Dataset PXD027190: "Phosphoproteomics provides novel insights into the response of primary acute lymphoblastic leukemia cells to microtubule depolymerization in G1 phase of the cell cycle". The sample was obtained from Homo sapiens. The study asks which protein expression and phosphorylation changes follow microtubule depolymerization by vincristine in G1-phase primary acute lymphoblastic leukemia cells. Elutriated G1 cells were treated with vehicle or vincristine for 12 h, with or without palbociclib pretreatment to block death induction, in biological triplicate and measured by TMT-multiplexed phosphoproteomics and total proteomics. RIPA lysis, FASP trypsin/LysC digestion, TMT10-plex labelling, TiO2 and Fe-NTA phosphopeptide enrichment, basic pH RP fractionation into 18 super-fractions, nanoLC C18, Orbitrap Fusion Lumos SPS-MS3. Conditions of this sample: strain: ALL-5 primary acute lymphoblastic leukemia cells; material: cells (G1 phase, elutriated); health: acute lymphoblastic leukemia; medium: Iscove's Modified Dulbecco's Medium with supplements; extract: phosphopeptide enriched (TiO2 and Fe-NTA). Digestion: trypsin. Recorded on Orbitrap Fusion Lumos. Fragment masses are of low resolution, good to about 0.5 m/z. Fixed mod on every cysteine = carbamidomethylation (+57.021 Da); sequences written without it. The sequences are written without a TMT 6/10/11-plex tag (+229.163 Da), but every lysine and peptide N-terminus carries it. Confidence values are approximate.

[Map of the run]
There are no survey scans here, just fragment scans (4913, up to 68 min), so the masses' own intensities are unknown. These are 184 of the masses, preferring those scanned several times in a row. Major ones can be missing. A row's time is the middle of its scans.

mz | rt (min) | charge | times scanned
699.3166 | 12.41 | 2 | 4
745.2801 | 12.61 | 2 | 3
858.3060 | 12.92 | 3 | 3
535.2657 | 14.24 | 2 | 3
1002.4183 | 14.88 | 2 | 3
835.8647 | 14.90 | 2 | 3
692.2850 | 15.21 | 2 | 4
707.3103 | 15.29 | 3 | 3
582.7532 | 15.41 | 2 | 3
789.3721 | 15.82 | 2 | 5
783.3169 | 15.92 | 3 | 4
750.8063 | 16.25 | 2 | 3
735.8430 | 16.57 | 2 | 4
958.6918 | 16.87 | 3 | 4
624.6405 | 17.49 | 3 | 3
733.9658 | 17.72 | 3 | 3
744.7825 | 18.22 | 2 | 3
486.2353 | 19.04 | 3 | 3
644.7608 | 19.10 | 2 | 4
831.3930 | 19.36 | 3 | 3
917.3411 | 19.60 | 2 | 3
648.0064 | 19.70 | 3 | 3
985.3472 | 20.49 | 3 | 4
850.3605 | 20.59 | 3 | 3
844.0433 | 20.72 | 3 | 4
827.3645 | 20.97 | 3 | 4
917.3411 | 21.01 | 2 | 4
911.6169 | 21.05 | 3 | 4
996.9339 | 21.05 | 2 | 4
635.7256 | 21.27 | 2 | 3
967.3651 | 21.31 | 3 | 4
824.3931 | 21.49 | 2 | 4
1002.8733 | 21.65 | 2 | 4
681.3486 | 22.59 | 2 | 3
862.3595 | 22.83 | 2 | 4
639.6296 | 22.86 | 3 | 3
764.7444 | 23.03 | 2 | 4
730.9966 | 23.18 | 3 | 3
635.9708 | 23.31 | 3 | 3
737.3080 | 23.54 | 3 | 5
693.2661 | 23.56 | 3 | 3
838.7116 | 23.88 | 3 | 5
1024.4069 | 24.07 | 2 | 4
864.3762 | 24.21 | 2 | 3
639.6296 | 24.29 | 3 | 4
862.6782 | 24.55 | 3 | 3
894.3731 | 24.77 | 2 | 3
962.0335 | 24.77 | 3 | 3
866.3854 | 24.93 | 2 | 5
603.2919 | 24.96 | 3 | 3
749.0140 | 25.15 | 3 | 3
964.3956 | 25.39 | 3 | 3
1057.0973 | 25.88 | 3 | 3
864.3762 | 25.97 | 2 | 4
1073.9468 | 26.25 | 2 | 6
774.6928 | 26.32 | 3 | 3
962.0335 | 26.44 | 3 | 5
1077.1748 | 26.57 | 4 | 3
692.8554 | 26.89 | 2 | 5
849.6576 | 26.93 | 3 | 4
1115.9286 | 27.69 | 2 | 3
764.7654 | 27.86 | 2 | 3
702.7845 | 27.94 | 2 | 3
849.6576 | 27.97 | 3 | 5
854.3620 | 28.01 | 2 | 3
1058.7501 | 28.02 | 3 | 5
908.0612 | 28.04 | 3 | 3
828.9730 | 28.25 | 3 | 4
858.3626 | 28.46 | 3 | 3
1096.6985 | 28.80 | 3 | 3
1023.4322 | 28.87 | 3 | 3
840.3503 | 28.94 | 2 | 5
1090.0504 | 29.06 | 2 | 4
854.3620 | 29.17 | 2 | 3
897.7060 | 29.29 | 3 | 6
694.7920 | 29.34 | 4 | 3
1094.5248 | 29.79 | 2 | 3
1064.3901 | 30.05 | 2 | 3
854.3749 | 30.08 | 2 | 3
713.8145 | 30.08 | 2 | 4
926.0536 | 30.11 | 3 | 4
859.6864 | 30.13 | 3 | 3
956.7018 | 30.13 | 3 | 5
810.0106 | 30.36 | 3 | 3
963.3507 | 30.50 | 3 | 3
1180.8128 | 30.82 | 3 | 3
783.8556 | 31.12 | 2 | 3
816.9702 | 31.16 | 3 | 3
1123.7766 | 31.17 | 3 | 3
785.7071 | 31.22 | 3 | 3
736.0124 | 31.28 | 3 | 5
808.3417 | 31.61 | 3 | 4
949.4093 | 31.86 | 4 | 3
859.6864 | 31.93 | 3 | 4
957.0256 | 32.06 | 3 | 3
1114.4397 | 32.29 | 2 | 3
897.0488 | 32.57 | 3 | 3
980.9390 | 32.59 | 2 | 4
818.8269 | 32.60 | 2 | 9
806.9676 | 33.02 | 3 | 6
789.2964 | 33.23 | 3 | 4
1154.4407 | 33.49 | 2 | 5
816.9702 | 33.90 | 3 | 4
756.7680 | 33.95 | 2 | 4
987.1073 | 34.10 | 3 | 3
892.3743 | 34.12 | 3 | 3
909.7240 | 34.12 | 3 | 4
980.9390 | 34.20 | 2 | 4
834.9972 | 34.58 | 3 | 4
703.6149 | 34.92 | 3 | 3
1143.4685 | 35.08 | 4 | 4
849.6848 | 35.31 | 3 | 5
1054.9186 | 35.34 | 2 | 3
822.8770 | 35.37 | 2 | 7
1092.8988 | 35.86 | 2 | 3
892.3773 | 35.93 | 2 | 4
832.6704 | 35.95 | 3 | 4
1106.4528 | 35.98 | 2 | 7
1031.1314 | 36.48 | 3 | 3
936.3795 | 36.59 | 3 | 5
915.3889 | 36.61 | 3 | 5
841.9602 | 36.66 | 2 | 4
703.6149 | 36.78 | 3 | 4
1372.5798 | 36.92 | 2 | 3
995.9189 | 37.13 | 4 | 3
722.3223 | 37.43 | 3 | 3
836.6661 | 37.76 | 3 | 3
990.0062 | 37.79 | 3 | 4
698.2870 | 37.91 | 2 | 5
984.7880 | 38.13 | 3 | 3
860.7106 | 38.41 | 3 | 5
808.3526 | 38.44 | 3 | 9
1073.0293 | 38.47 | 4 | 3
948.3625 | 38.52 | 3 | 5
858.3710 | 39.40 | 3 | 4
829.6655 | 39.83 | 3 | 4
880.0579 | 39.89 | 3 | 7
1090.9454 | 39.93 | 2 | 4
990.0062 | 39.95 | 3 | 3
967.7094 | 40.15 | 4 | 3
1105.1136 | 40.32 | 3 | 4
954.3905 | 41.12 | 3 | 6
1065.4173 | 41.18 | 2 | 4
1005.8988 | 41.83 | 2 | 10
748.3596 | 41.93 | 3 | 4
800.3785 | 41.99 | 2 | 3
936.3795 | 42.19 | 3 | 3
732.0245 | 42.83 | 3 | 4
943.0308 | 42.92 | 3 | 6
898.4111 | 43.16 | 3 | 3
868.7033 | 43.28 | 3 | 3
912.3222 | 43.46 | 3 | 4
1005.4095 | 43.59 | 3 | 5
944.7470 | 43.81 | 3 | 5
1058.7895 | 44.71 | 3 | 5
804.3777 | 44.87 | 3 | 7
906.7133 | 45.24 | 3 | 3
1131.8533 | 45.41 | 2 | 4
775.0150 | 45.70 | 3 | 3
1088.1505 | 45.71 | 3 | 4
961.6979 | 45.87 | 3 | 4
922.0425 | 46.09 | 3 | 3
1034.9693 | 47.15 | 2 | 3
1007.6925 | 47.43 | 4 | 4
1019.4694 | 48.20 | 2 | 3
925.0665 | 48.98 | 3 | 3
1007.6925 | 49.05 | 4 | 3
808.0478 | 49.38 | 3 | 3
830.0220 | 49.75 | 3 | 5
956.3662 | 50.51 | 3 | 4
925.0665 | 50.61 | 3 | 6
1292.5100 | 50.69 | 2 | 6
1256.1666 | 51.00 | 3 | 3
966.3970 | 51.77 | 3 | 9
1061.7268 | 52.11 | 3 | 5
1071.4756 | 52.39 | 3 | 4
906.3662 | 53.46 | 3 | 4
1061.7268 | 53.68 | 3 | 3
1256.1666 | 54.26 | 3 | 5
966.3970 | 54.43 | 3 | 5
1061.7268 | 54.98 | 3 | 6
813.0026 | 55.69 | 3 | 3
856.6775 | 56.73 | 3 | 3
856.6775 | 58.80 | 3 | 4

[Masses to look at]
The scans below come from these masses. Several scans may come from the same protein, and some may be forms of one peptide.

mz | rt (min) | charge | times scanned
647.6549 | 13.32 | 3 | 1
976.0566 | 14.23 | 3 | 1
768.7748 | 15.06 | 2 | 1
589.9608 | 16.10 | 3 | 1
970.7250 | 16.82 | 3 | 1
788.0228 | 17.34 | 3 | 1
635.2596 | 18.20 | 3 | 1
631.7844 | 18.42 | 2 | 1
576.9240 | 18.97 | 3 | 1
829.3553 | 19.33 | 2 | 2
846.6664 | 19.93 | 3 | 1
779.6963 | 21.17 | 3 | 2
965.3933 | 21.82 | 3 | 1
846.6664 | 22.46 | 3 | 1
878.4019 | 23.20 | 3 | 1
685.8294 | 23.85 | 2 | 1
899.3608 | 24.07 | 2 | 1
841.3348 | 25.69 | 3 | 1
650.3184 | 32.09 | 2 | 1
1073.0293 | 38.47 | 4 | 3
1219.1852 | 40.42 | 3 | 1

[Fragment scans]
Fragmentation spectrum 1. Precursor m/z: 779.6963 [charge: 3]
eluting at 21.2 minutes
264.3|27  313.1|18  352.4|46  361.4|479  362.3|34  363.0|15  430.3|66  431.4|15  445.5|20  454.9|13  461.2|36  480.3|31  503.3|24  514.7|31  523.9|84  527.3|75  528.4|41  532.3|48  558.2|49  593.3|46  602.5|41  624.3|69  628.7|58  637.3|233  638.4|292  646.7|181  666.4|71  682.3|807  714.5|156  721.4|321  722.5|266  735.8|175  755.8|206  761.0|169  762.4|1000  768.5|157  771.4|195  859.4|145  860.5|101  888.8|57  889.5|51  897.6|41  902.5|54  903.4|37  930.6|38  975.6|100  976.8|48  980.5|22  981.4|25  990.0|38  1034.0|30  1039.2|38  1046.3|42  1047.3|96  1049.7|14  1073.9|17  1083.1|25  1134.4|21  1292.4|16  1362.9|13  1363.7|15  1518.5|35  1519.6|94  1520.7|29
Sequence: AGSSPCLGSSSAASS(+79.97)PPPPASR
Est. probability: 0.80
Other candidates: AGSSPCLGSSSAAS(+79.97)SPPPPASR (0.10)
Too few site-determining ions to place the modification firmly.
Source protein: Helicase SRCAP (SRCAP, Q6ZRS2)
Ions assigned, taking the likeliest candidate:
- 361.4: y7++
- 721.4: y7
- 637.3: b12-H2O++ or y13-H2O++
- 771.4: b6-H2O
- 646.7: y13++ or b12++
- 975.6: y9
- 523.9: y10++ or b9++
- 527.3: y5
- 624.3: y6
- 430.3: y4
- 902.5: b7
- 532.3: b4
- 264.3: y5++
- 431.4: y4 iso1

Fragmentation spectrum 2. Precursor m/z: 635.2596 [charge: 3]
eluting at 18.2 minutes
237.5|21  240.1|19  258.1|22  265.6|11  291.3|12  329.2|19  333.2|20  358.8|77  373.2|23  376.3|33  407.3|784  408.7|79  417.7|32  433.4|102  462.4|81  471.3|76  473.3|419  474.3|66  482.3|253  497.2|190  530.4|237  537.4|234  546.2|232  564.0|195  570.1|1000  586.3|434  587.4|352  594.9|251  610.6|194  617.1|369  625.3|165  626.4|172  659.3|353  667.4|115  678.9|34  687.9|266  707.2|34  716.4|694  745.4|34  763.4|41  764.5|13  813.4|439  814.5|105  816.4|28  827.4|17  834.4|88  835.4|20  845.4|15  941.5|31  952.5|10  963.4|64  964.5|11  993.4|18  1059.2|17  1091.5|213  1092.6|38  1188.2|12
Sequence: YPNCT(+79.97)GGAAGY(+79.97)IDR
Est. probability: 0.60
Source protein: Heparan-alpha-glucosaminide N-acetyltransferase (HGSNAT, Q68CP4), if the peptide is right
Ions assigned:
- 586.3: b3-H2O
- 530.4: b7++
- 462.4: a2
- 471.3: y9-H2O++
- 707.2: y13-H3PO4++
- 816.4: b13-H3PO4++
- 845.4: y7

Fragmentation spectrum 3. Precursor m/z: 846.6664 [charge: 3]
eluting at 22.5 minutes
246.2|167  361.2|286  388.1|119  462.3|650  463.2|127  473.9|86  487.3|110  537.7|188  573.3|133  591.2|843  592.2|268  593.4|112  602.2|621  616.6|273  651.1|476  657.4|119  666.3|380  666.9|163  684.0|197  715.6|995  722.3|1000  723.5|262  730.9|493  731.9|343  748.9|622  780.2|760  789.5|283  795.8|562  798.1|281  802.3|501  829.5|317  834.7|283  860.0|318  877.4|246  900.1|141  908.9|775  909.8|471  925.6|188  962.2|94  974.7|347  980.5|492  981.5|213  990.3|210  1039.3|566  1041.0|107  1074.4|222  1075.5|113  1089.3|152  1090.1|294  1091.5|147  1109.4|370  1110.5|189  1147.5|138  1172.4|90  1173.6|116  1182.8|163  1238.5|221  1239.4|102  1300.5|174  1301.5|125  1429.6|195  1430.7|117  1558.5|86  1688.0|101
Sequence: QEEM(+15.99)NS(+79.97)QQEEEEMETDAR
Est. probability: 0.99
Source protein: Splicing factor 3B subunit 2 (SF3B2, Q13435)
Ions assigned:
- 722.3: y6
- 715.6: b9++
- 591.2: y5
- 908.9: b12++
- 780.2: b10++
- 462.3: y4
- 1039.3: b14++
- 730.9: b10-H3PO4++
- 980.5: y8
- 666.3: b9-H3PO4++
- 1109.4: y9
- 974.7: b13++
- 860.0: b12-H3PO4++
- 361.2: y3
- 592.2: y5 iso1
- 723.5: y6 iso1
- 877.4: b5
- 1074.4: b7-H3PO4
- 1238.5: y10
- 981.5: y8 iso1
- 684.0: y11++
- 1429.6: b9
- 1110.5: y9 iso1
- 925.6: b13-H3PO4++
- 1300.5: b8
- 246.2: y2
- 1182.8: b17++
- 1089.3: b15++
- 900.1: b12-H2O++
- 573.3: y5-H2O
- 463.2: y4 iso1
- 1301.5: b8 iso1
- 1430.7: b9 iso1
- 1173.6: b17-H2O++
- 1075.5: b7-H3PO4 iso1
- 487.3: b2
- 1239.4: y10 iso1
- 962.2: y15++
- 1172.4: b7
- 1558.5: b10

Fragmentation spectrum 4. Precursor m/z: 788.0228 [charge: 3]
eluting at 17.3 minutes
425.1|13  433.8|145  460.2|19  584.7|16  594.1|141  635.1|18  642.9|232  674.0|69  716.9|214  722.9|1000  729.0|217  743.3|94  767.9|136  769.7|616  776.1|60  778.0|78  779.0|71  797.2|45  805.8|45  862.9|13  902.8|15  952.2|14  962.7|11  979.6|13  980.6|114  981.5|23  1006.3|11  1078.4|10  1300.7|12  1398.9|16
Sequence: VAAAAGSGPS(+79.97)PPGS(+79.97)PGHDRER
Est. probability: 0.65
Other candidates: VAAAAGS(+79.97)GPSPPGS(+79.97)PGHDRER (0.20)
Too few site-determining ions to place the modification firmly.
Source protein: Phosphatidylinositol 4-kinase type 2-alpha (PI4K2A, Q9BTU6)
Ions assigned, taking the likeliest candidate:
- 769.7: y6
- 642.9: y11++
- 433.8: y7++
- 594.1: y10++ or y11-H3PO4++
- 980.6: b10-H3PO4
- 797.2: b15++
- 981.5: b10-H3PO4 iso1
- 1078.4: b10

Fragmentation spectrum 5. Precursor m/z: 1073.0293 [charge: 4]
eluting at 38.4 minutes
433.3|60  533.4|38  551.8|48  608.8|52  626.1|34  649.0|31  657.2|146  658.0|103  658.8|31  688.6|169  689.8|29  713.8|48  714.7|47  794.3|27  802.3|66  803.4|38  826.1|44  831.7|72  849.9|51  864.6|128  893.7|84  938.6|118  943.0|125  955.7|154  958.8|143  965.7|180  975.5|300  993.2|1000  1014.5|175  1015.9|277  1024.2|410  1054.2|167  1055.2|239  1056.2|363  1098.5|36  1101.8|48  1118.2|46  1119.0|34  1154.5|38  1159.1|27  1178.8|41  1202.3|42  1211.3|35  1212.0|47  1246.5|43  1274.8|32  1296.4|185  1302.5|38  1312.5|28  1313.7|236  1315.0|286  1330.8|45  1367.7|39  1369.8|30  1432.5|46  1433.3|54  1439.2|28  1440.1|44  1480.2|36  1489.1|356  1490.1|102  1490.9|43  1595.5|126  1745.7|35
Sequence: YTLENKEEGSLS(+79.97)DTEADAVSGQLPDPTTNPSAGK
Est. probability: 0.25
Other candidates: Y(+79.97)TLENKEEGSLSDTEADAVSGQLPDPTTNPSAGK (0.25); YTLENKEEGS(+79.97)LSDTEADAVSGQLPDPTTNPSAGK (0.25); YTLENKEEGSLSDT(+79.97)EADAVSGQLPDPTTNPSAGK (0.05)
Too few site-determining ions to place the modification firmly.
Source protein: Leucine-rich repeat-containing protein 47 (LRRC47, Q8N1G4)
Ions assigned, taking the likeliest candidate:
- 1489.1: b23++
- 1313.7: y11
- 1296.4: b19++
- 688.6: y5
- 657.2: y11++
- 802.3: y6
- 433.3: y2
- 608.8: y10++
- 1101.8: y9
- 1118.2: b15++
- 1432.5: b22++
- 1440.1: b23-H3PO4++
- 1246.5: b18++
- 803.4: y6 iso1
- 1211.3: b17++
- 689.8: y5 iso1

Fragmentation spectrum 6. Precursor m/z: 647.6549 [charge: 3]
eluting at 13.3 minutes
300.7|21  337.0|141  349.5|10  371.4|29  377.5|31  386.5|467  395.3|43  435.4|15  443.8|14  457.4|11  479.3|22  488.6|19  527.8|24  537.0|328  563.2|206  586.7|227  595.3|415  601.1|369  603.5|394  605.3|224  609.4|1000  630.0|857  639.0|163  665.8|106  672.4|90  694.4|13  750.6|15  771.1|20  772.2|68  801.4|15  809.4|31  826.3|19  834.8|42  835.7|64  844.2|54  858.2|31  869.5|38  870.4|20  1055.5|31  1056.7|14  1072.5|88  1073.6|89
Sequence: NRGDLTADSVQRGS(+79.97)R
Est. probability: 0.85
Other candidates: NRGDLTADS(+79.97)VQRGSR (0.10)
Too few site-determining ions to place the modification firmly.
Source protein: Guided entry of tail-anchored proteins factor CAMLG (CAMLG, P49069)
Ions assigned, taking the likeliest candidate:
- 630.0: b10++
- 386.5: y10+++ or y7-H3PO4++
- 537.0: b8++
- 586.7: y11-H3PO4++
- 337.0: b4++
- 672.4: b4
- 1072.5: b8
- 772.2: b12++
- 834.8: b14-H3PO4++
- 1055.5: y9

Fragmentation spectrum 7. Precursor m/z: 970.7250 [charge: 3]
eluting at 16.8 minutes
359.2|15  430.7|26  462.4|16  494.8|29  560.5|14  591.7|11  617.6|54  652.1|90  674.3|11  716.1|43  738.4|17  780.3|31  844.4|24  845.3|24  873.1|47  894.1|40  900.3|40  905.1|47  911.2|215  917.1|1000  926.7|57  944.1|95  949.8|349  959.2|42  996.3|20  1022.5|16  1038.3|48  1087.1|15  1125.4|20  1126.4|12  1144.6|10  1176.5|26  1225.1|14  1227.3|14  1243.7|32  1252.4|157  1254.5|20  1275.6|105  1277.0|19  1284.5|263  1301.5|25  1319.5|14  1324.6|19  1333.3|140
Sequence: ESRQEEMNS(+79.97)QQEEEEM(+15.99)ETDAR
Est. probability: 0.98
Source protein: Splicing factor 3B subunit 2 (SF3B2, Q13435)
Ions assigned:
- 949.8: b13-NH3++
- 1284.5: b19-H3PO4++
- 1333.3: b19++
- 1275.6: b18++
- 652.1: b9-H3PO4++
- 617.6: b8++
- 1038.3: b15-H3PO4++
- 716.1: b10-H3PO4++
- 780.3: b11-H3PO4++
- 494.8: b6++
- 1176.5: b17-H3PO4++
- 844.4: b12-H3PO4++
- 1254.5: y10

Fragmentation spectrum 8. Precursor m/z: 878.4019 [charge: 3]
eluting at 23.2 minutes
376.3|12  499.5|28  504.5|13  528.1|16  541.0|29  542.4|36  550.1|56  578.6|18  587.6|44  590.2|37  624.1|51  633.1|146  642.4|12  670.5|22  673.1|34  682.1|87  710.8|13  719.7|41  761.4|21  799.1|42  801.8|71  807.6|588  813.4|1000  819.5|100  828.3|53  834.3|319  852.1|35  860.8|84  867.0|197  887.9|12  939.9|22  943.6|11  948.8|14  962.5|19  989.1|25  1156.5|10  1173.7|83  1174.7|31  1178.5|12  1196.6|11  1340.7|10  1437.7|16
Sequence: WGS(+79.97)QGNRTPS(+79.97)PNSNEQQK
Est. probability: 0.90
Other candidates: WGS(+79.97)QGNRT(+79.97)PSPNSNEQQK (0.05)
Too few site-determining ions to place the modification firmly.
Source protein: Differentially expressed in FDCP 6 homolog (DEF6, Q9H4E7)
Ions assigned, taking the likeliest candidate:
- 633.1: y15-H3PO4+++
- 682.1: b10-H3PO4++
- 1173.7: y8
- 550.1: b8-H3PO4++
- 587.6: y8++
- 799.1: y12-H3PO4++
- 719.7: y10++
- 542.4: b3-H3PO4
- 1174.7: y8 iso1
- 499.5: b7-H3PO4++
- 761.4: y4
- 1437.7: y10
- 1196.6: b8

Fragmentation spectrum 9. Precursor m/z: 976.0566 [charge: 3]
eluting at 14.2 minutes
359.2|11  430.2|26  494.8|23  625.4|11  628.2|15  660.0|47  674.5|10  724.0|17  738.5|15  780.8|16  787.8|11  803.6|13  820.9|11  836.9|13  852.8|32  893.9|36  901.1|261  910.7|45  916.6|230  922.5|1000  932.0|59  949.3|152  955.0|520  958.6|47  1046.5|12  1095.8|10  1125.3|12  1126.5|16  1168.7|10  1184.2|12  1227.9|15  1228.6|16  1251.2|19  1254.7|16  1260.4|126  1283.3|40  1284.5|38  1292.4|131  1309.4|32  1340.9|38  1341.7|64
Compared with scan 7, this peptide measures about 15.99 Da heavier. The peaks in common include scan 7's b6++. Moved by the same mass, divided by the ion's charge: scan 7's b18++ to 1283.3, b19++ to 1340.9.
Sequence: ESRQEEM(+15.99)NS(+79.97)QQEEEEM(+15.99)ETDAR
Est. probability: 0.98
Source protein: Splicing factor 3B subunit 2 (SF3B2, Q13435)
Ions assigned:
- 901.1: b12++
- 916.6: b13-H3PO4++
- 1292.4: b19-H3PO4++
- 660.0: b9-H3PO4++
- 1283.3: b18++
- 1340.9: b19++
- 852.8: b12-H3PO4++
- 430.2: b5++
- 494.8: b6++

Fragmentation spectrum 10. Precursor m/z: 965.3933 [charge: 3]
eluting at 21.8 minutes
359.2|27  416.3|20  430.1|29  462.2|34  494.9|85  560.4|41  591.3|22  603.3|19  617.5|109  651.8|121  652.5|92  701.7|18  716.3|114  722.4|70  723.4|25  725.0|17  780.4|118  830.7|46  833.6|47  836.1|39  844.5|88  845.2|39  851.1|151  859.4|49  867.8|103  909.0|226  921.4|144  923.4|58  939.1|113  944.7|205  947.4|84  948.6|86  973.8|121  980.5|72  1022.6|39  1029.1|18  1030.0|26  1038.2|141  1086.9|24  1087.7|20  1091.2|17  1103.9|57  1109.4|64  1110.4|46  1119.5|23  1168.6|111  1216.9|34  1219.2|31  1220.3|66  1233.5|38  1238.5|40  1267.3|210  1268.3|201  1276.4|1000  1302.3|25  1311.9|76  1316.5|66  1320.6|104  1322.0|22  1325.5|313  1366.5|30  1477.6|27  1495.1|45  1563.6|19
Against scan 7, this peptide measures about 16.00 Da lighter. Recurring here: scan 7's b6++ and b8++. Shifted by that mass, divided by the ion's charge: scan 7's b18++ to 1267.3, y10 to 1238.5.
Sequence: ESRQEEMNS(+79.97)QQEEEEMETDAR
Est. probability: 0.99
Source protein: Splicing factor 3B subunit 2 (SF3B2, Q13435)
Ions assigned:
- 1276.4: b19-H3PO4++
- 909.0: b13-H3PO4++
- 1267.3: b18++
- 1038.2: b15-H3PO4++
- 651.8: b9-H3PO4++
- 973.8: b14-H3PO4++
- 716.3: b10-H3PO4++
- 617.5: b8++
- 844.5: b12-H3PO4++
- 494.9: b6++
- 1311.9: b20-H3PO4++
- 980.5: y8
- 722.4: y6
- 1109.4: y9
- 1103.9: b16-H3PO4++
- 859.4: b5
- 1110.4: y9 iso1
- 560.4: b7++
- 1238.5: y10
- 1022.6: b14++
- 1233.5: b8
- 462.2: y4
- 1366.5: y11
- 1477.6: y12-NH3
- 359.2: b1
- 723.4: y6 iso1
- 1086.9: b15++
- 1119.5: b7
- 591.3: y5
- 1563.6: y13-H3PO4

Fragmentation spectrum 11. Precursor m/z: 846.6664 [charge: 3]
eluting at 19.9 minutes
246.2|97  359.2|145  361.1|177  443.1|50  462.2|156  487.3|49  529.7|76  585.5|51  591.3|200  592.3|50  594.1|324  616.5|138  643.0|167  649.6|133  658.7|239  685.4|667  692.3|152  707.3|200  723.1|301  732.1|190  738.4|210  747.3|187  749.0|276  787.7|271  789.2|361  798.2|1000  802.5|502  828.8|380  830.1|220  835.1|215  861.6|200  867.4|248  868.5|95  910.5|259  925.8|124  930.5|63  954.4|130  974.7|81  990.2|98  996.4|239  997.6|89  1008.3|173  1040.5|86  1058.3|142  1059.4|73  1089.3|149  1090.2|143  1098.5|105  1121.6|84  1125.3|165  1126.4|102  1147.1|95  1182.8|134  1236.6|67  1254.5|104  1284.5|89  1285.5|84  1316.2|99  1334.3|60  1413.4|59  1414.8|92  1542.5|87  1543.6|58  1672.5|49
Same precursor as scan 3, but 3 min earlier. A modification may sit on another residue here, which would move the fragments between the two sites. Recurring here: that scan's b2, b13++, b15++, b17++, y2, y3, y4 and y5.
Sequence: QEEMNS(+79.97)QQEEEEM(+15.99)ETDAR
Est. probability: 0.98
Source protein: Splicing factor 3B subunit 2 (SF3B2, Q13435)
Ions assigned:
- 723.1: b10-H3PO4++
- 787.7: b11-H3PO4++
- 867.4: y7
- 996.4: y8
- 658.7: b9-H3PO4++
- 738.4: y6
- 591.3: y5
- 707.3: b9++
- 861.6: b5
- 747.3: b4
- 361.1: y3
- 1125.3: y9
- 462.2: y4
- 692.3: y11++
- 1089.3: b15++
- 1058.3: b7-H3PO4
- 616.5: b3
- 1182.8: b17++
- 925.8: b13-H3PO4++
- 1254.5: y10
- 1126.4: y9 iso1
- 990.2: b14-H3PO4++
- 246.2: y2
- 1147.1: b16++
- 868.5: y7 iso1
- 997.6: y8 iso1
- 1284.5: b8
- 1542.5: b10
- 1040.5: b15-H3PO4++
- 1285.5: b8 iso1
- 974.7: b13++
- 529.7: b7-H3PO4++
- 1059.4: b7-H3PO4 iso1
- 1236.6: y10-H2O
- 930.5: b6-H3PO4
- 1413.4: b9
- 1543.6: b10 iso1
- 592.3: y5 iso1
- 487.3: b2

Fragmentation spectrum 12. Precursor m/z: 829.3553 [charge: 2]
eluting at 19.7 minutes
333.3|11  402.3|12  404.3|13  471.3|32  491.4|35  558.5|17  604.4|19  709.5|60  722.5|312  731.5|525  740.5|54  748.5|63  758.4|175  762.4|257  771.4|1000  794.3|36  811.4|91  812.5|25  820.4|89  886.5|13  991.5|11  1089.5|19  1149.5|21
Sequence: ATS(+79.97)SSS(+79.97)GSLSATGR
Est. probability: 0.45
Other candidates: ATS(+79.97)SS(+79.97)SGSLSATGR (0.35); ATS(+79.97)S(+79.97)SSGSLSATGR (0.10)
Too few site-determining ions to place the modification firmly.
Source protein: Lamin-B2 (LMNB2, Q03252)
Ions assigned, taking the likeliest candidate:
- 731.5: y8-NH3
- 820.4: precursor-H2O++
- 748.5: y8
- 491.4: y5
- 471.3: b3-H3PO4
- 1149.5: b9-H2O
- 1089.5: y11
- 604.4: y6
- 558.5: b4-H3PO4
- 404.3: y4
- 402.3: b2
- 991.5: y11-H3PO4
- 333.3: y3

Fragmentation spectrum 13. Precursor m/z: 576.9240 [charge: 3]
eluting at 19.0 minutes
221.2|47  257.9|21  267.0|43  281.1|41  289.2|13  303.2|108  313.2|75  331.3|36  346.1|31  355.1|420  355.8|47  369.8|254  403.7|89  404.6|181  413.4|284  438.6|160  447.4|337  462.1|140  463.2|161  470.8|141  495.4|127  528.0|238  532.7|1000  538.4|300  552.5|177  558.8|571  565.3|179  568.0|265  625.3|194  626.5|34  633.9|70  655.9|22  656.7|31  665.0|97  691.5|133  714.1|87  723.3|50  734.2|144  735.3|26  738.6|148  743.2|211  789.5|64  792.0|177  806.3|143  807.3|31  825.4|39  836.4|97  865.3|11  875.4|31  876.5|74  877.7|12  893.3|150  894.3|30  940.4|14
Sequence: TPS(+79.97)QLSDNNCRQ
Est. probability: 0.65
Other candidates: T(+79.97)PSQLSDNNCRQ (0.35)
Too few site-determining ions to place the modification firmly.
Source protein: Vacuolar protein sorting-associated protein 26B (VPS26B, Q4G0F5)
Ions assigned, taking the likeliest candidate:
- 558.8: y9-H2O++
- 447.4: y7++
- 413.4: b6-H3PO4++
- 568.0: y9++ or b8-H2O++
- 528.0: b8-H3PO4++
- 743.2: b11-H3PO4++
- 792.0: b11++
- 463.2: y3
- 893.3: y7
- 806.3: y6
- 470.8: b7-H3PO4++
- 462.1: b6++
- 303.2: y2
- 836.4: b5
- 665.0: b10-H3PO4++
- 403.7: y6++
- 714.1: b10++
- 633.9: b9++
- 723.3: b4
- 825.4: b6-H3PO4
- 331.3: b1
- 875.4: y7-H2O
- 346.1: y5++
- 807.3: y6 iso1
- 894.3: y7 iso1
- 940.4: b7-H3PO4

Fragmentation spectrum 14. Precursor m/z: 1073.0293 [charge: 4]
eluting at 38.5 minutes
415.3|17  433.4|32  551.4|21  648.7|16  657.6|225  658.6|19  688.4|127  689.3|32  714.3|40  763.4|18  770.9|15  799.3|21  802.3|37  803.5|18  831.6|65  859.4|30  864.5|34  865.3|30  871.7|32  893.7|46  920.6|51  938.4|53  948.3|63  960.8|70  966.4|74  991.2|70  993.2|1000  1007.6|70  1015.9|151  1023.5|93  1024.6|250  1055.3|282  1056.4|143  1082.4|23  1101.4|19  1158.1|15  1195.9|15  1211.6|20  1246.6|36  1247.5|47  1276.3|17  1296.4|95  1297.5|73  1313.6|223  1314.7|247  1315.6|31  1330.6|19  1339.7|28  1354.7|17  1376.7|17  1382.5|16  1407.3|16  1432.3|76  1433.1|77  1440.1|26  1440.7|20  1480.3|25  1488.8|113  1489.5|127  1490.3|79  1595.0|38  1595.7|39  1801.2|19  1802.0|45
Sequence: Y(+79.97)TLENKEEGSLSDTEADAVSGQLPDPTTNPSAGK
Est. probability: 0.35
Other candidates: YTLENKEEGSLS(+79.97)DTEADAVSGQLPDPTTNPSAGK (0.20); YTLENKEEGS(+79.97)LSDTEADAVSGQLPDPTTNPSAGK (0.20); YTLENKEEGSLSDT(+79.97)EADAVSGQLPDPTTNPSAGK (0.05)
Too few site-determining ions to place the modification firmly.
Source protein: Leucine-rich repeat-containing protein 47 (LRRC47, Q8N1G4), if the peptide is right
Ions assigned, taking the likeliest candidate:
- 657.6: y11++
- 1313.6: y11
- 688.4: y5
- 1488.8: b23++
- 1296.4: b19++
- 1432.3: b22++
- 1246.6: b18++
- 689.3: y5 iso1
- 433.4: y2
- 1339.7: b20++
- 551.4: y9++

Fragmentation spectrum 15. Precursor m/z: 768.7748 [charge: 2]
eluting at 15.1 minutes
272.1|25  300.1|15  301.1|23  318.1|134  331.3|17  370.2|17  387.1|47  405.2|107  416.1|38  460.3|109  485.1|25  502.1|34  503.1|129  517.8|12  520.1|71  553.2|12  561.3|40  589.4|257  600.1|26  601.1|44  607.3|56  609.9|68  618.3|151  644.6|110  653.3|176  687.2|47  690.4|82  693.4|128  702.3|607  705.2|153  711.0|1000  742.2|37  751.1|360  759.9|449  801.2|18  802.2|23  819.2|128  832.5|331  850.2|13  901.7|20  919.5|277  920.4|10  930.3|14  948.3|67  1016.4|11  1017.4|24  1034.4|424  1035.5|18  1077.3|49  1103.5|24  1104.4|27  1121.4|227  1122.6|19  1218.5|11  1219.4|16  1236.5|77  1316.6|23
Sequence: TEEENSDSDS(+79.97)D
Est. probability: 0.99
Source protein: CKLF-like MARVEL transmembrane domain-containing protein 3 (CMTM3, Q96MX0)
Ions assigned:
- 759.9: precursor-H2O++
- 1034.4: b7
- 832.5: b5
- 919.5: b6
- 589.4: b3
- 1121.4: b8
- 705.2: y6
- 618.3: y5
- 318.1: y3-H3PO4
- 503.1: y4
- 819.2: y7
- 460.3: b2
- 405.2: y4-H3PO4
- 690.4: a4
- 1236.5: b9
- 520.1: y5-H3PO4
- 948.3: y8
- 607.3: y6-H3PO4
- 1077.3: y9
- 687.2: y6-H2O
- 561.3: a3
- 416.1: y3
- 1104.4: b8-NH3
- 600.1: y5-H2O
- 485.1: y4-H2O
- 1103.5: b8-H2O
- 1017.4: b7-NH3
- 301.1: y2
- 802.2: y7-NH3
- 1122.6: b8 iso1
- 1035.5: b7 iso1
- 930.3: y8-H2O
- 850.2: y8-H3PO4
- 1218.5: b9-H2O
- 920.4: b6 iso1

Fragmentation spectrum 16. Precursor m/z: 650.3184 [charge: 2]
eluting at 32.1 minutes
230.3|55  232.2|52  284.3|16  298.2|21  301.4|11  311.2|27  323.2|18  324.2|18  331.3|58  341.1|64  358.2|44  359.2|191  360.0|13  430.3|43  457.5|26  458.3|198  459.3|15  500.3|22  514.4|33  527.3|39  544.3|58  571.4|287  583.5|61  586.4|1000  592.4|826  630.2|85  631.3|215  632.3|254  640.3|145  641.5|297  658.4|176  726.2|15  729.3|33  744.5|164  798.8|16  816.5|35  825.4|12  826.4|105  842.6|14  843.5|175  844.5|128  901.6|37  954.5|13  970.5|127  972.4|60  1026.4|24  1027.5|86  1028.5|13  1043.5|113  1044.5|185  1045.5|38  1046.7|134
Sequence: EVISWGS(+79.97)GR
Est. probability: 0.99
Source protein: Ataxin-2 (ATXN2, Q99700)
Ions assigned:
- 641.5: precursor-H2O++
- 571.4: b3
- 631.3: y6-H3PO4
- 458.3: b2
- 359.2: b1
- 658.4: b4
- 843.5: y8-H3PO4
- 744.5: y7-H3PO4
- 844.5: b5
- 970.5: b7-H3PO4
- 826.4: b5-H2O
- 1027.5: b8-H3PO4
- 331.3: a1
- 544.3: y5-H3PO4
- 232.2: y2
- 358.2: y4-H3PO4
- 430.3: a2
- 901.6: b6
- 816.5: a5
- 729.3: y6
- 459.3: b2 iso1
- 1028.5: b8-H3PO4 iso1

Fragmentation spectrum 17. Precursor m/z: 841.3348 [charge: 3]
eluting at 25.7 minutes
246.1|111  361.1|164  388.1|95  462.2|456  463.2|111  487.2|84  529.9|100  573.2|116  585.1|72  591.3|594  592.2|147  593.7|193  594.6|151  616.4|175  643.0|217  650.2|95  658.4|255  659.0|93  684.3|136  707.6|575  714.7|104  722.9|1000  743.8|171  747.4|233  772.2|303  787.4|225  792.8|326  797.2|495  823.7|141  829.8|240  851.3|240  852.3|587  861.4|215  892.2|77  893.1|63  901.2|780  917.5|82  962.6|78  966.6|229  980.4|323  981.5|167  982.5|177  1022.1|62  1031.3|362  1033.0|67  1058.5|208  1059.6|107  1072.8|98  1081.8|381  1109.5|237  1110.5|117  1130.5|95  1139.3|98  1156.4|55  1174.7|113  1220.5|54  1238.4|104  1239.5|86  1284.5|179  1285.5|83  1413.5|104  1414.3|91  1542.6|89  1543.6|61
Relative to scan 3, the neutral mass is about 15.99 Da lighter. Recurring here: scan 3's y2, y3, y4, y5, y8, y9, y10 and y11++. Moved by the same mass, divided by the ion's charge: scan 3's b5 to 861.4, b7 to 1156.4, b8 to 1284.5, b9 to 1413.5, b9++ to 707.6.
Sequence: QEEMNS(+79.97)QQEEEEMETDAR
Est. probability: 0.99
Source protein: Splicing factor 3B subunit 2 (SF3B2, Q13435)
Ions assigned:
- 722.9: b10-H3PO4++
- 901.2: b12++
- 591.3: y5
- 852.3: b12-H3PO4++
- 707.6: b9++
- 462.2: y4
- 1081.8: b15++
- 1031.3: b14++
- 980.4: y8
- 772.2: b10++
- 658.4: b9-H3PO4++
- 851.3: y7
- 1109.5: y9
- 747.4: b4
- 966.6: b13++
- 787.4: b11-H3PO4++
- 861.4: b5
- 1058.5: b7-H3PO4
- 1284.5: b8
- 616.4: b3
- 981.5: y8 iso1
- 361.1: y3
- 592.2: y5 iso1
- 684.3: y11++
- 1110.5: y9 iso1
- 573.2: y5-H2O
- 1174.7: b17++
- 463.2: y4 iso1
- 246.1: y2
- 1059.6: b7-H3PO4 iso1
- 1413.5: b9
- 1238.4: y10
- 1139.3: b16++
- 1414.3: b9 iso1
- 1542.6: b10
- 1239.5: y10 iso1
- 487.2: b2
- 1285.5: b8 iso1
- 917.5: b13-H3PO4++
- 1022.1: b14-H2O++
- 1543.6: b10 iso1
- 1156.4: b7
- 1220.5: y10-H2O

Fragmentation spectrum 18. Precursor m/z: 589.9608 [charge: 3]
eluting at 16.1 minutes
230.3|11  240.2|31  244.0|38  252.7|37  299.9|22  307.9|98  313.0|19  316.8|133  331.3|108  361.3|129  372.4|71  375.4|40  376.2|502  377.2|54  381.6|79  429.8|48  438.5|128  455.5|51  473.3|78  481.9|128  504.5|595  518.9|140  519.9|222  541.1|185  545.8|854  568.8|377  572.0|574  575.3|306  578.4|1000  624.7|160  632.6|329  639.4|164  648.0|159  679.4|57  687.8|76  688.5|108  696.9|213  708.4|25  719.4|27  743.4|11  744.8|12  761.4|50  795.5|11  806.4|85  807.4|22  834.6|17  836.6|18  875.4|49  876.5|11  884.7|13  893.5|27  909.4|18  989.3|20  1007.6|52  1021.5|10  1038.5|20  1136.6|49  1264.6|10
Relative to scan 8, this peptide measures about 865.32 Da lighter. Recurring here: scan 8's y4 and y10++. Shifted by that mass: that scan's b8 to 331.3 (b1 here).
Sequence: TPS(+79.97)PNSNEQQK
Est. probability: 0.95
Source protein: Differentially expressed in FDCP 6 homolog (DEF6, Q9H4E7)
Ions assigned:
- 504.5: y2 or b7++
- 376.2: y1
- 568.8: b8++
- 632.6: y3
- 519.9: b8-H3PO4++
- 696.9: b10++
- 648.0: b10-H3PO4++
- 316.8: y3++
- 438.5: y5++ or b6-H2O++
- 481.9: y6++
- 331.3: b1
- 806.4: b5
- 381.6: y4++
- 687.8: b10-H2O++
- 377.2: y1 iso1
- 1007.6: b7
- 455.5: b7-H3PO4++
- 761.4: y4
- 1136.6: b8
- 252.7: y2++
- 719.4: y10++
- 893.5: b6
- 708.4: b5-H3PO4
- 807.4: b5 iso1
- 1038.5: b8-H3PO4
- 909.4: b7-H3PO4
- 795.5: b6-H3PO4
- 1264.6: b9

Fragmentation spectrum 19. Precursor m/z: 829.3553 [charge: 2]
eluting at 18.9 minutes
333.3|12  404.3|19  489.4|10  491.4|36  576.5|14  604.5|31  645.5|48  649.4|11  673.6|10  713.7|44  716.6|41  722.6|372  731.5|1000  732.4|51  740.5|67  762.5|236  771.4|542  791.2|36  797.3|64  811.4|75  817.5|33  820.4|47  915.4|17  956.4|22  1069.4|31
Sequence: ATSSS(+79.97)SGS(+79.97)LSATGR
Est. probability: 0.70
Other candidates: ATSS(+79.97)SSGS(+79.97)LSATGR (0.10); ATSSS(+79.97)S(+79.97)GSLSATGR (0.05)
Too few site-determining ions to place the modification firmly.
Source protein: Lamin-B2 (LMNB2, Q03252)
Ions assigned, taking the likeliest candidate:
- 771.4: y7
- 811.4: y8-NH3
- 645.5: b5-H3PO4
- 820.4: precursor-H2O++
- 491.4: y5
- 817.5: y9-H3PO4
- 1069.4: b9-H3PO4
- 604.5: y6
- 956.4: b8-H3PO4
- 404.3: y4
- 576.5: b4
- 333.3: y3
- 489.4: b3

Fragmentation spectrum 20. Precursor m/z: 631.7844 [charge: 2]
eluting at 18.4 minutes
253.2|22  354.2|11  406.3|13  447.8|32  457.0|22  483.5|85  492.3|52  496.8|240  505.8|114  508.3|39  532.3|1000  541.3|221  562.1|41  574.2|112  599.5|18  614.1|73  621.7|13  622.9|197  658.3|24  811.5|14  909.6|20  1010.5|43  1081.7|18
Sequence: QQQS(+79.97)QTAY
Est. probability: 0.90
Source protein: Eukaryotic translation initiation factor 3 subunit C-like protein (EIF3CL, B5ME19) (or a close relative)
Ions assigned:
- 622.9: precursor-H2O++
- 1010.5: b6
- 253.2: y2
- 909.6: b5
- 811.5: b5-H3PO4
- 354.2: y3

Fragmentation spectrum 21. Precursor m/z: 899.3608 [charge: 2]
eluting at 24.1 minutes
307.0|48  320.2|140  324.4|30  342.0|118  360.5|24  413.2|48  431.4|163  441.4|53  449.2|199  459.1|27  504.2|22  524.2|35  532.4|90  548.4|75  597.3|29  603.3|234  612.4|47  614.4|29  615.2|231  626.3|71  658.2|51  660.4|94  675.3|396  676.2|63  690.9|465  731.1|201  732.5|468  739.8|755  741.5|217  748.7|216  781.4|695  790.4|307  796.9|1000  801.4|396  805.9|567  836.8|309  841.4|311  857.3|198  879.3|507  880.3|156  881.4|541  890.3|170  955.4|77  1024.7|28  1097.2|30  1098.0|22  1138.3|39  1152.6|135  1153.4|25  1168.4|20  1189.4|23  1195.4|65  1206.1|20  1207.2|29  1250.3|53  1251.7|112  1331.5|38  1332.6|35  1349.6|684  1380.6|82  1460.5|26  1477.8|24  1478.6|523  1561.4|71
Sequence: SNTAGS(+79.97)QS(+79.97)QVETEA
Est. probability: 0.99
Source protein: Peptidyl-prolyl cis-trans isomerase FKBP4 (FKBP4, Q02790)
Ions assigned:
- 1349.6: b10
- 1478.6: b11
- 603.3: b4
- 449.2: y4
- 890.3: precursor-H2O++
- 431.4: b2
- 320.2: y3
- 1152.6: b9-H3PO4
- 1251.7: b10-H3PO4
- 660.4: b5
- 532.4: b3
- 1380.6: b11-H3PO4
- 955.4: b7
- 548.4: y5
- 1195.4: y10
- 413.2: b2-H2O
- 1138.3: y9
- 1331.5: b10-H2O
- 1460.5: b11-H2O
- 1153.4: b9-H3PO4 iso1
- 504.2: a3
- 1168.4: y11-H3PO4

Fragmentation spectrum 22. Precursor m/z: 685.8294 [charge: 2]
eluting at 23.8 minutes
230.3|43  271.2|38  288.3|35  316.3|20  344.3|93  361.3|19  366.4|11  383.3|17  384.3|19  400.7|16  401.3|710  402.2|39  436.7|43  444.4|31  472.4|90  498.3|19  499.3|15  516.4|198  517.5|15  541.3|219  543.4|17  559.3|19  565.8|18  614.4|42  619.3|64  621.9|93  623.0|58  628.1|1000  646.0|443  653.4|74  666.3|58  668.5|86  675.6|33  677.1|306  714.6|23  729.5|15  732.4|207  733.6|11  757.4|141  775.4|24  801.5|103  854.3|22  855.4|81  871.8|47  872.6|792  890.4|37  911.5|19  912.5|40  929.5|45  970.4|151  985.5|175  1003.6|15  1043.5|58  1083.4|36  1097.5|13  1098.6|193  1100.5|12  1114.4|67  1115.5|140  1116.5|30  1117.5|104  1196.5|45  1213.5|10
Sequence: NQS(+79.97)SEDILR
Est. probability: 0.60
Other candidates: NQSS(+79.97)EDILR (0.40)
Too few site-determining ions to place the modification firmly.
Source protein: Apoptosis-stimulating of p53 protein 2 (TP53BP2, Q13625)
Ions assigned, taking the likeliest candidate:
- 401.3: y3
- 677.1: precursor-H2O++
- 541.3: b3-H3PO4
- 732.4: y6
- 516.4: y4
- 1098.6: b8-H3PO4
- 985.5: b7-H3PO4
- 970.4: b6
- 757.4: b5-H3PO4
- 801.5: y7-H3PO4
- 344.3: b1
- 472.4: b2
- 855.4: b5
- 929.5: y8-H3PO4
- 1196.5: b8
- 402.2: y3 iso1
- 271.2: y2-NH3
- 1083.4: b7
- 288.3: y2
- 444.4: a2
- 316.3: a1
- 498.3: y4-H2O
- 517.5: y4 iso1
- 733.6: y6 iso1

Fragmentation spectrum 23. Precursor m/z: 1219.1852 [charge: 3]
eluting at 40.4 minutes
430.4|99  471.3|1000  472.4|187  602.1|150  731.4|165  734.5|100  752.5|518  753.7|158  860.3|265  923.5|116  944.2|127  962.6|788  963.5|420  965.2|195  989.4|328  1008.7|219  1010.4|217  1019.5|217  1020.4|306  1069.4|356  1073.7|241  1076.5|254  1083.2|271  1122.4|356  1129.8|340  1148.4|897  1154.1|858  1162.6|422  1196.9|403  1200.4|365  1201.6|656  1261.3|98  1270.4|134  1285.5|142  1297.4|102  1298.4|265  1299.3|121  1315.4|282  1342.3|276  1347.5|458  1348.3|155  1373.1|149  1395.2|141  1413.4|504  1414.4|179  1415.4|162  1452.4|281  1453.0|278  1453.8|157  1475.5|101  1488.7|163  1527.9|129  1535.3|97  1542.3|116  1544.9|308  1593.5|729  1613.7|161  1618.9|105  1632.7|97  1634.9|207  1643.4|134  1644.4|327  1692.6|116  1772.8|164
Sequence: LQPPSPLGPEGSVEES(+79.97)EAEAS(+79.97)GEEEEGDGTPR
Est. probability: 0.65
Other candidates: LQPPSPLGPEGS(+79.97)VEESEAEAS(+79.97)GEEEEGDGTPR (0.25)
Too few site-determining ions to place the modification firmly.
Source protein: Helicase SRCAP (SRCAP, Q6ZRS2)
Ions assigned, taking the likeliest candidate:
- 471.3: b2
- 962.6: b7
- 1593.5: y30++ or b29-H3PO4++
- 752.5: b5
- 1413.4: y13
- 1347.5: y25++
- 963.5: b7 iso1
- 1122.4: b19++
- 989.4: y9
- 1544.9: y29++
- 1315.4: y13-H3PO4
- 1452.4: y27++
- 1342.3: y12
- 860.3: y8
- 1298.4: y25-H3PO4++
- 1008.7: b18-H3PO4++
- 1019.5: b8
- 472.4: b2 iso1
- 1414.4: y13 iso1
- 731.4: y7
- 1488.7: b13
- 1613.7: y15 or b28++
- 753.7: b5 iso1
- 602.1: y6
- 1395.2: y26-H2O++
- 1270.4: y23++ or y24-H3PO4++
- 1527.9: b26++
- 1692.6: b30++ or b31-H3PO4++
- 734.5: b5-H2O
- 430.4: y4

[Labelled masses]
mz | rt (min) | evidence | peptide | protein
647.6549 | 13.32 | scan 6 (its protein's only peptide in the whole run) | NRGDLTADSVQRGS(+79.97)R (site uncertain) | CAMLG (rests on one peptide)
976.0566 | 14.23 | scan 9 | ESRQEEM(+15.99)NS(+79.97)QQEEEEM(+15.99)ETDAR | SF3B2
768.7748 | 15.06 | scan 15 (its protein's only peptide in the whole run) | TEEENSDSDS(+79.97)D | CMTM3 (rests on one peptide)
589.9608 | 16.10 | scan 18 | TPS(+79.97)PNSNEQQK | DEF6
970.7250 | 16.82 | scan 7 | ESRQEEMNS(+79.97)QQEEEEM(+15.99)ETDAR | SF3B2
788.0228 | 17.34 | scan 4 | VAAAAGSGPS(+79.97)PPGS(+79.97)PGHDRER (site uncertain) | PI4K2A
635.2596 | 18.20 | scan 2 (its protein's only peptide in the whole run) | YPNCT(+79.97)GGAAGY(+79.97)IDR (uncertain) | HGSNAT, if the peptide is right (rests on one peptide)
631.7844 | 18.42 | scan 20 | QQQS(+79.97)QTAY | EIF3CL (or a close relative)
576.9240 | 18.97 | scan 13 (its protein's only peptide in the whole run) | TPS(+79.97)QLSDNNCRQ (site uncertain) | VPS26B (rests on one peptide)
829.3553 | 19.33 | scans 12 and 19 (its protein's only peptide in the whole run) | ATSSS(+79.97)SGS(+79.97)LSATGR (site uncertain) | LMNB2 (rests on one peptide)
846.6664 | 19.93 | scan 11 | QEEMNS(+79.97)QQEEEEM(+15.99)ETDAR | SF3B2
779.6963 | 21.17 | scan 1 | AGSSPCLGSSSAASS(+79.97)PPPPASR (site uncertain) | SRCAP
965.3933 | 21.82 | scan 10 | ESRQEEMNS(+79.97)QQEEEEMETDAR | SF3B2
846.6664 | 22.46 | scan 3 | QEEM(+15.99)NS(+79.97)QQEEEEMETDAR | SF3B2
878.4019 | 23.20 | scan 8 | WGS(+79.97)QGNRTPS(+79.97)PNSNEQQK (site uncertain) | DEF6
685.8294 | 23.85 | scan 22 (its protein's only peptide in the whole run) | NQS(+79.97)SEDILR (site uncertain) | TP53BP2 (rests on one peptide)
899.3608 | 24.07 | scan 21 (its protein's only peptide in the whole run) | SNTAGS(+79.97)QS(+79.97)QVETEA | FKBP4 (rests on one peptide)
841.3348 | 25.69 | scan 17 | QEEMNS(+79.97)QQEEEEMETDAR | SF3B2
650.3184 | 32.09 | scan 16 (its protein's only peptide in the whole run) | EVISWGS(+79.97)GR | ATXN2 (rests on one peptide)
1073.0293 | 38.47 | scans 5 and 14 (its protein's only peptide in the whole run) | Y(+79.97)TLENKEEGSLSDTEADAVSGQLPDPTTNPSAGK (only a guess) | LRRC47, if the peptide is right (rests on one peptide)
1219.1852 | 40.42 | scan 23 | LQPPSPLGPEGSVEES(+79.97)EAEAS(+79.97)GEEEEGDGTPR (site uncertain) | SRCAP

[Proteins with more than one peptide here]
- Scans 1 and 23: 2 peptides of Helicase SRCAP (SRCAP, Q6ZRS2). These scans cover residues 260-281 and 3157-3188 of its 3230 residues.
- Scans 3, 7, 9, 10, 11 and 17: 2 peptides of Splicing factor 3B subunit 2 (SF3B2, Q13435). These scans cover residues 281-301 of its 895 residues.
- Scans 8 and 18: 2 peptides of Differentially expressed in FDCP 6 homolog (DEF6, Q9H4E7). These scans cover residues 588-605 of its 631 residues.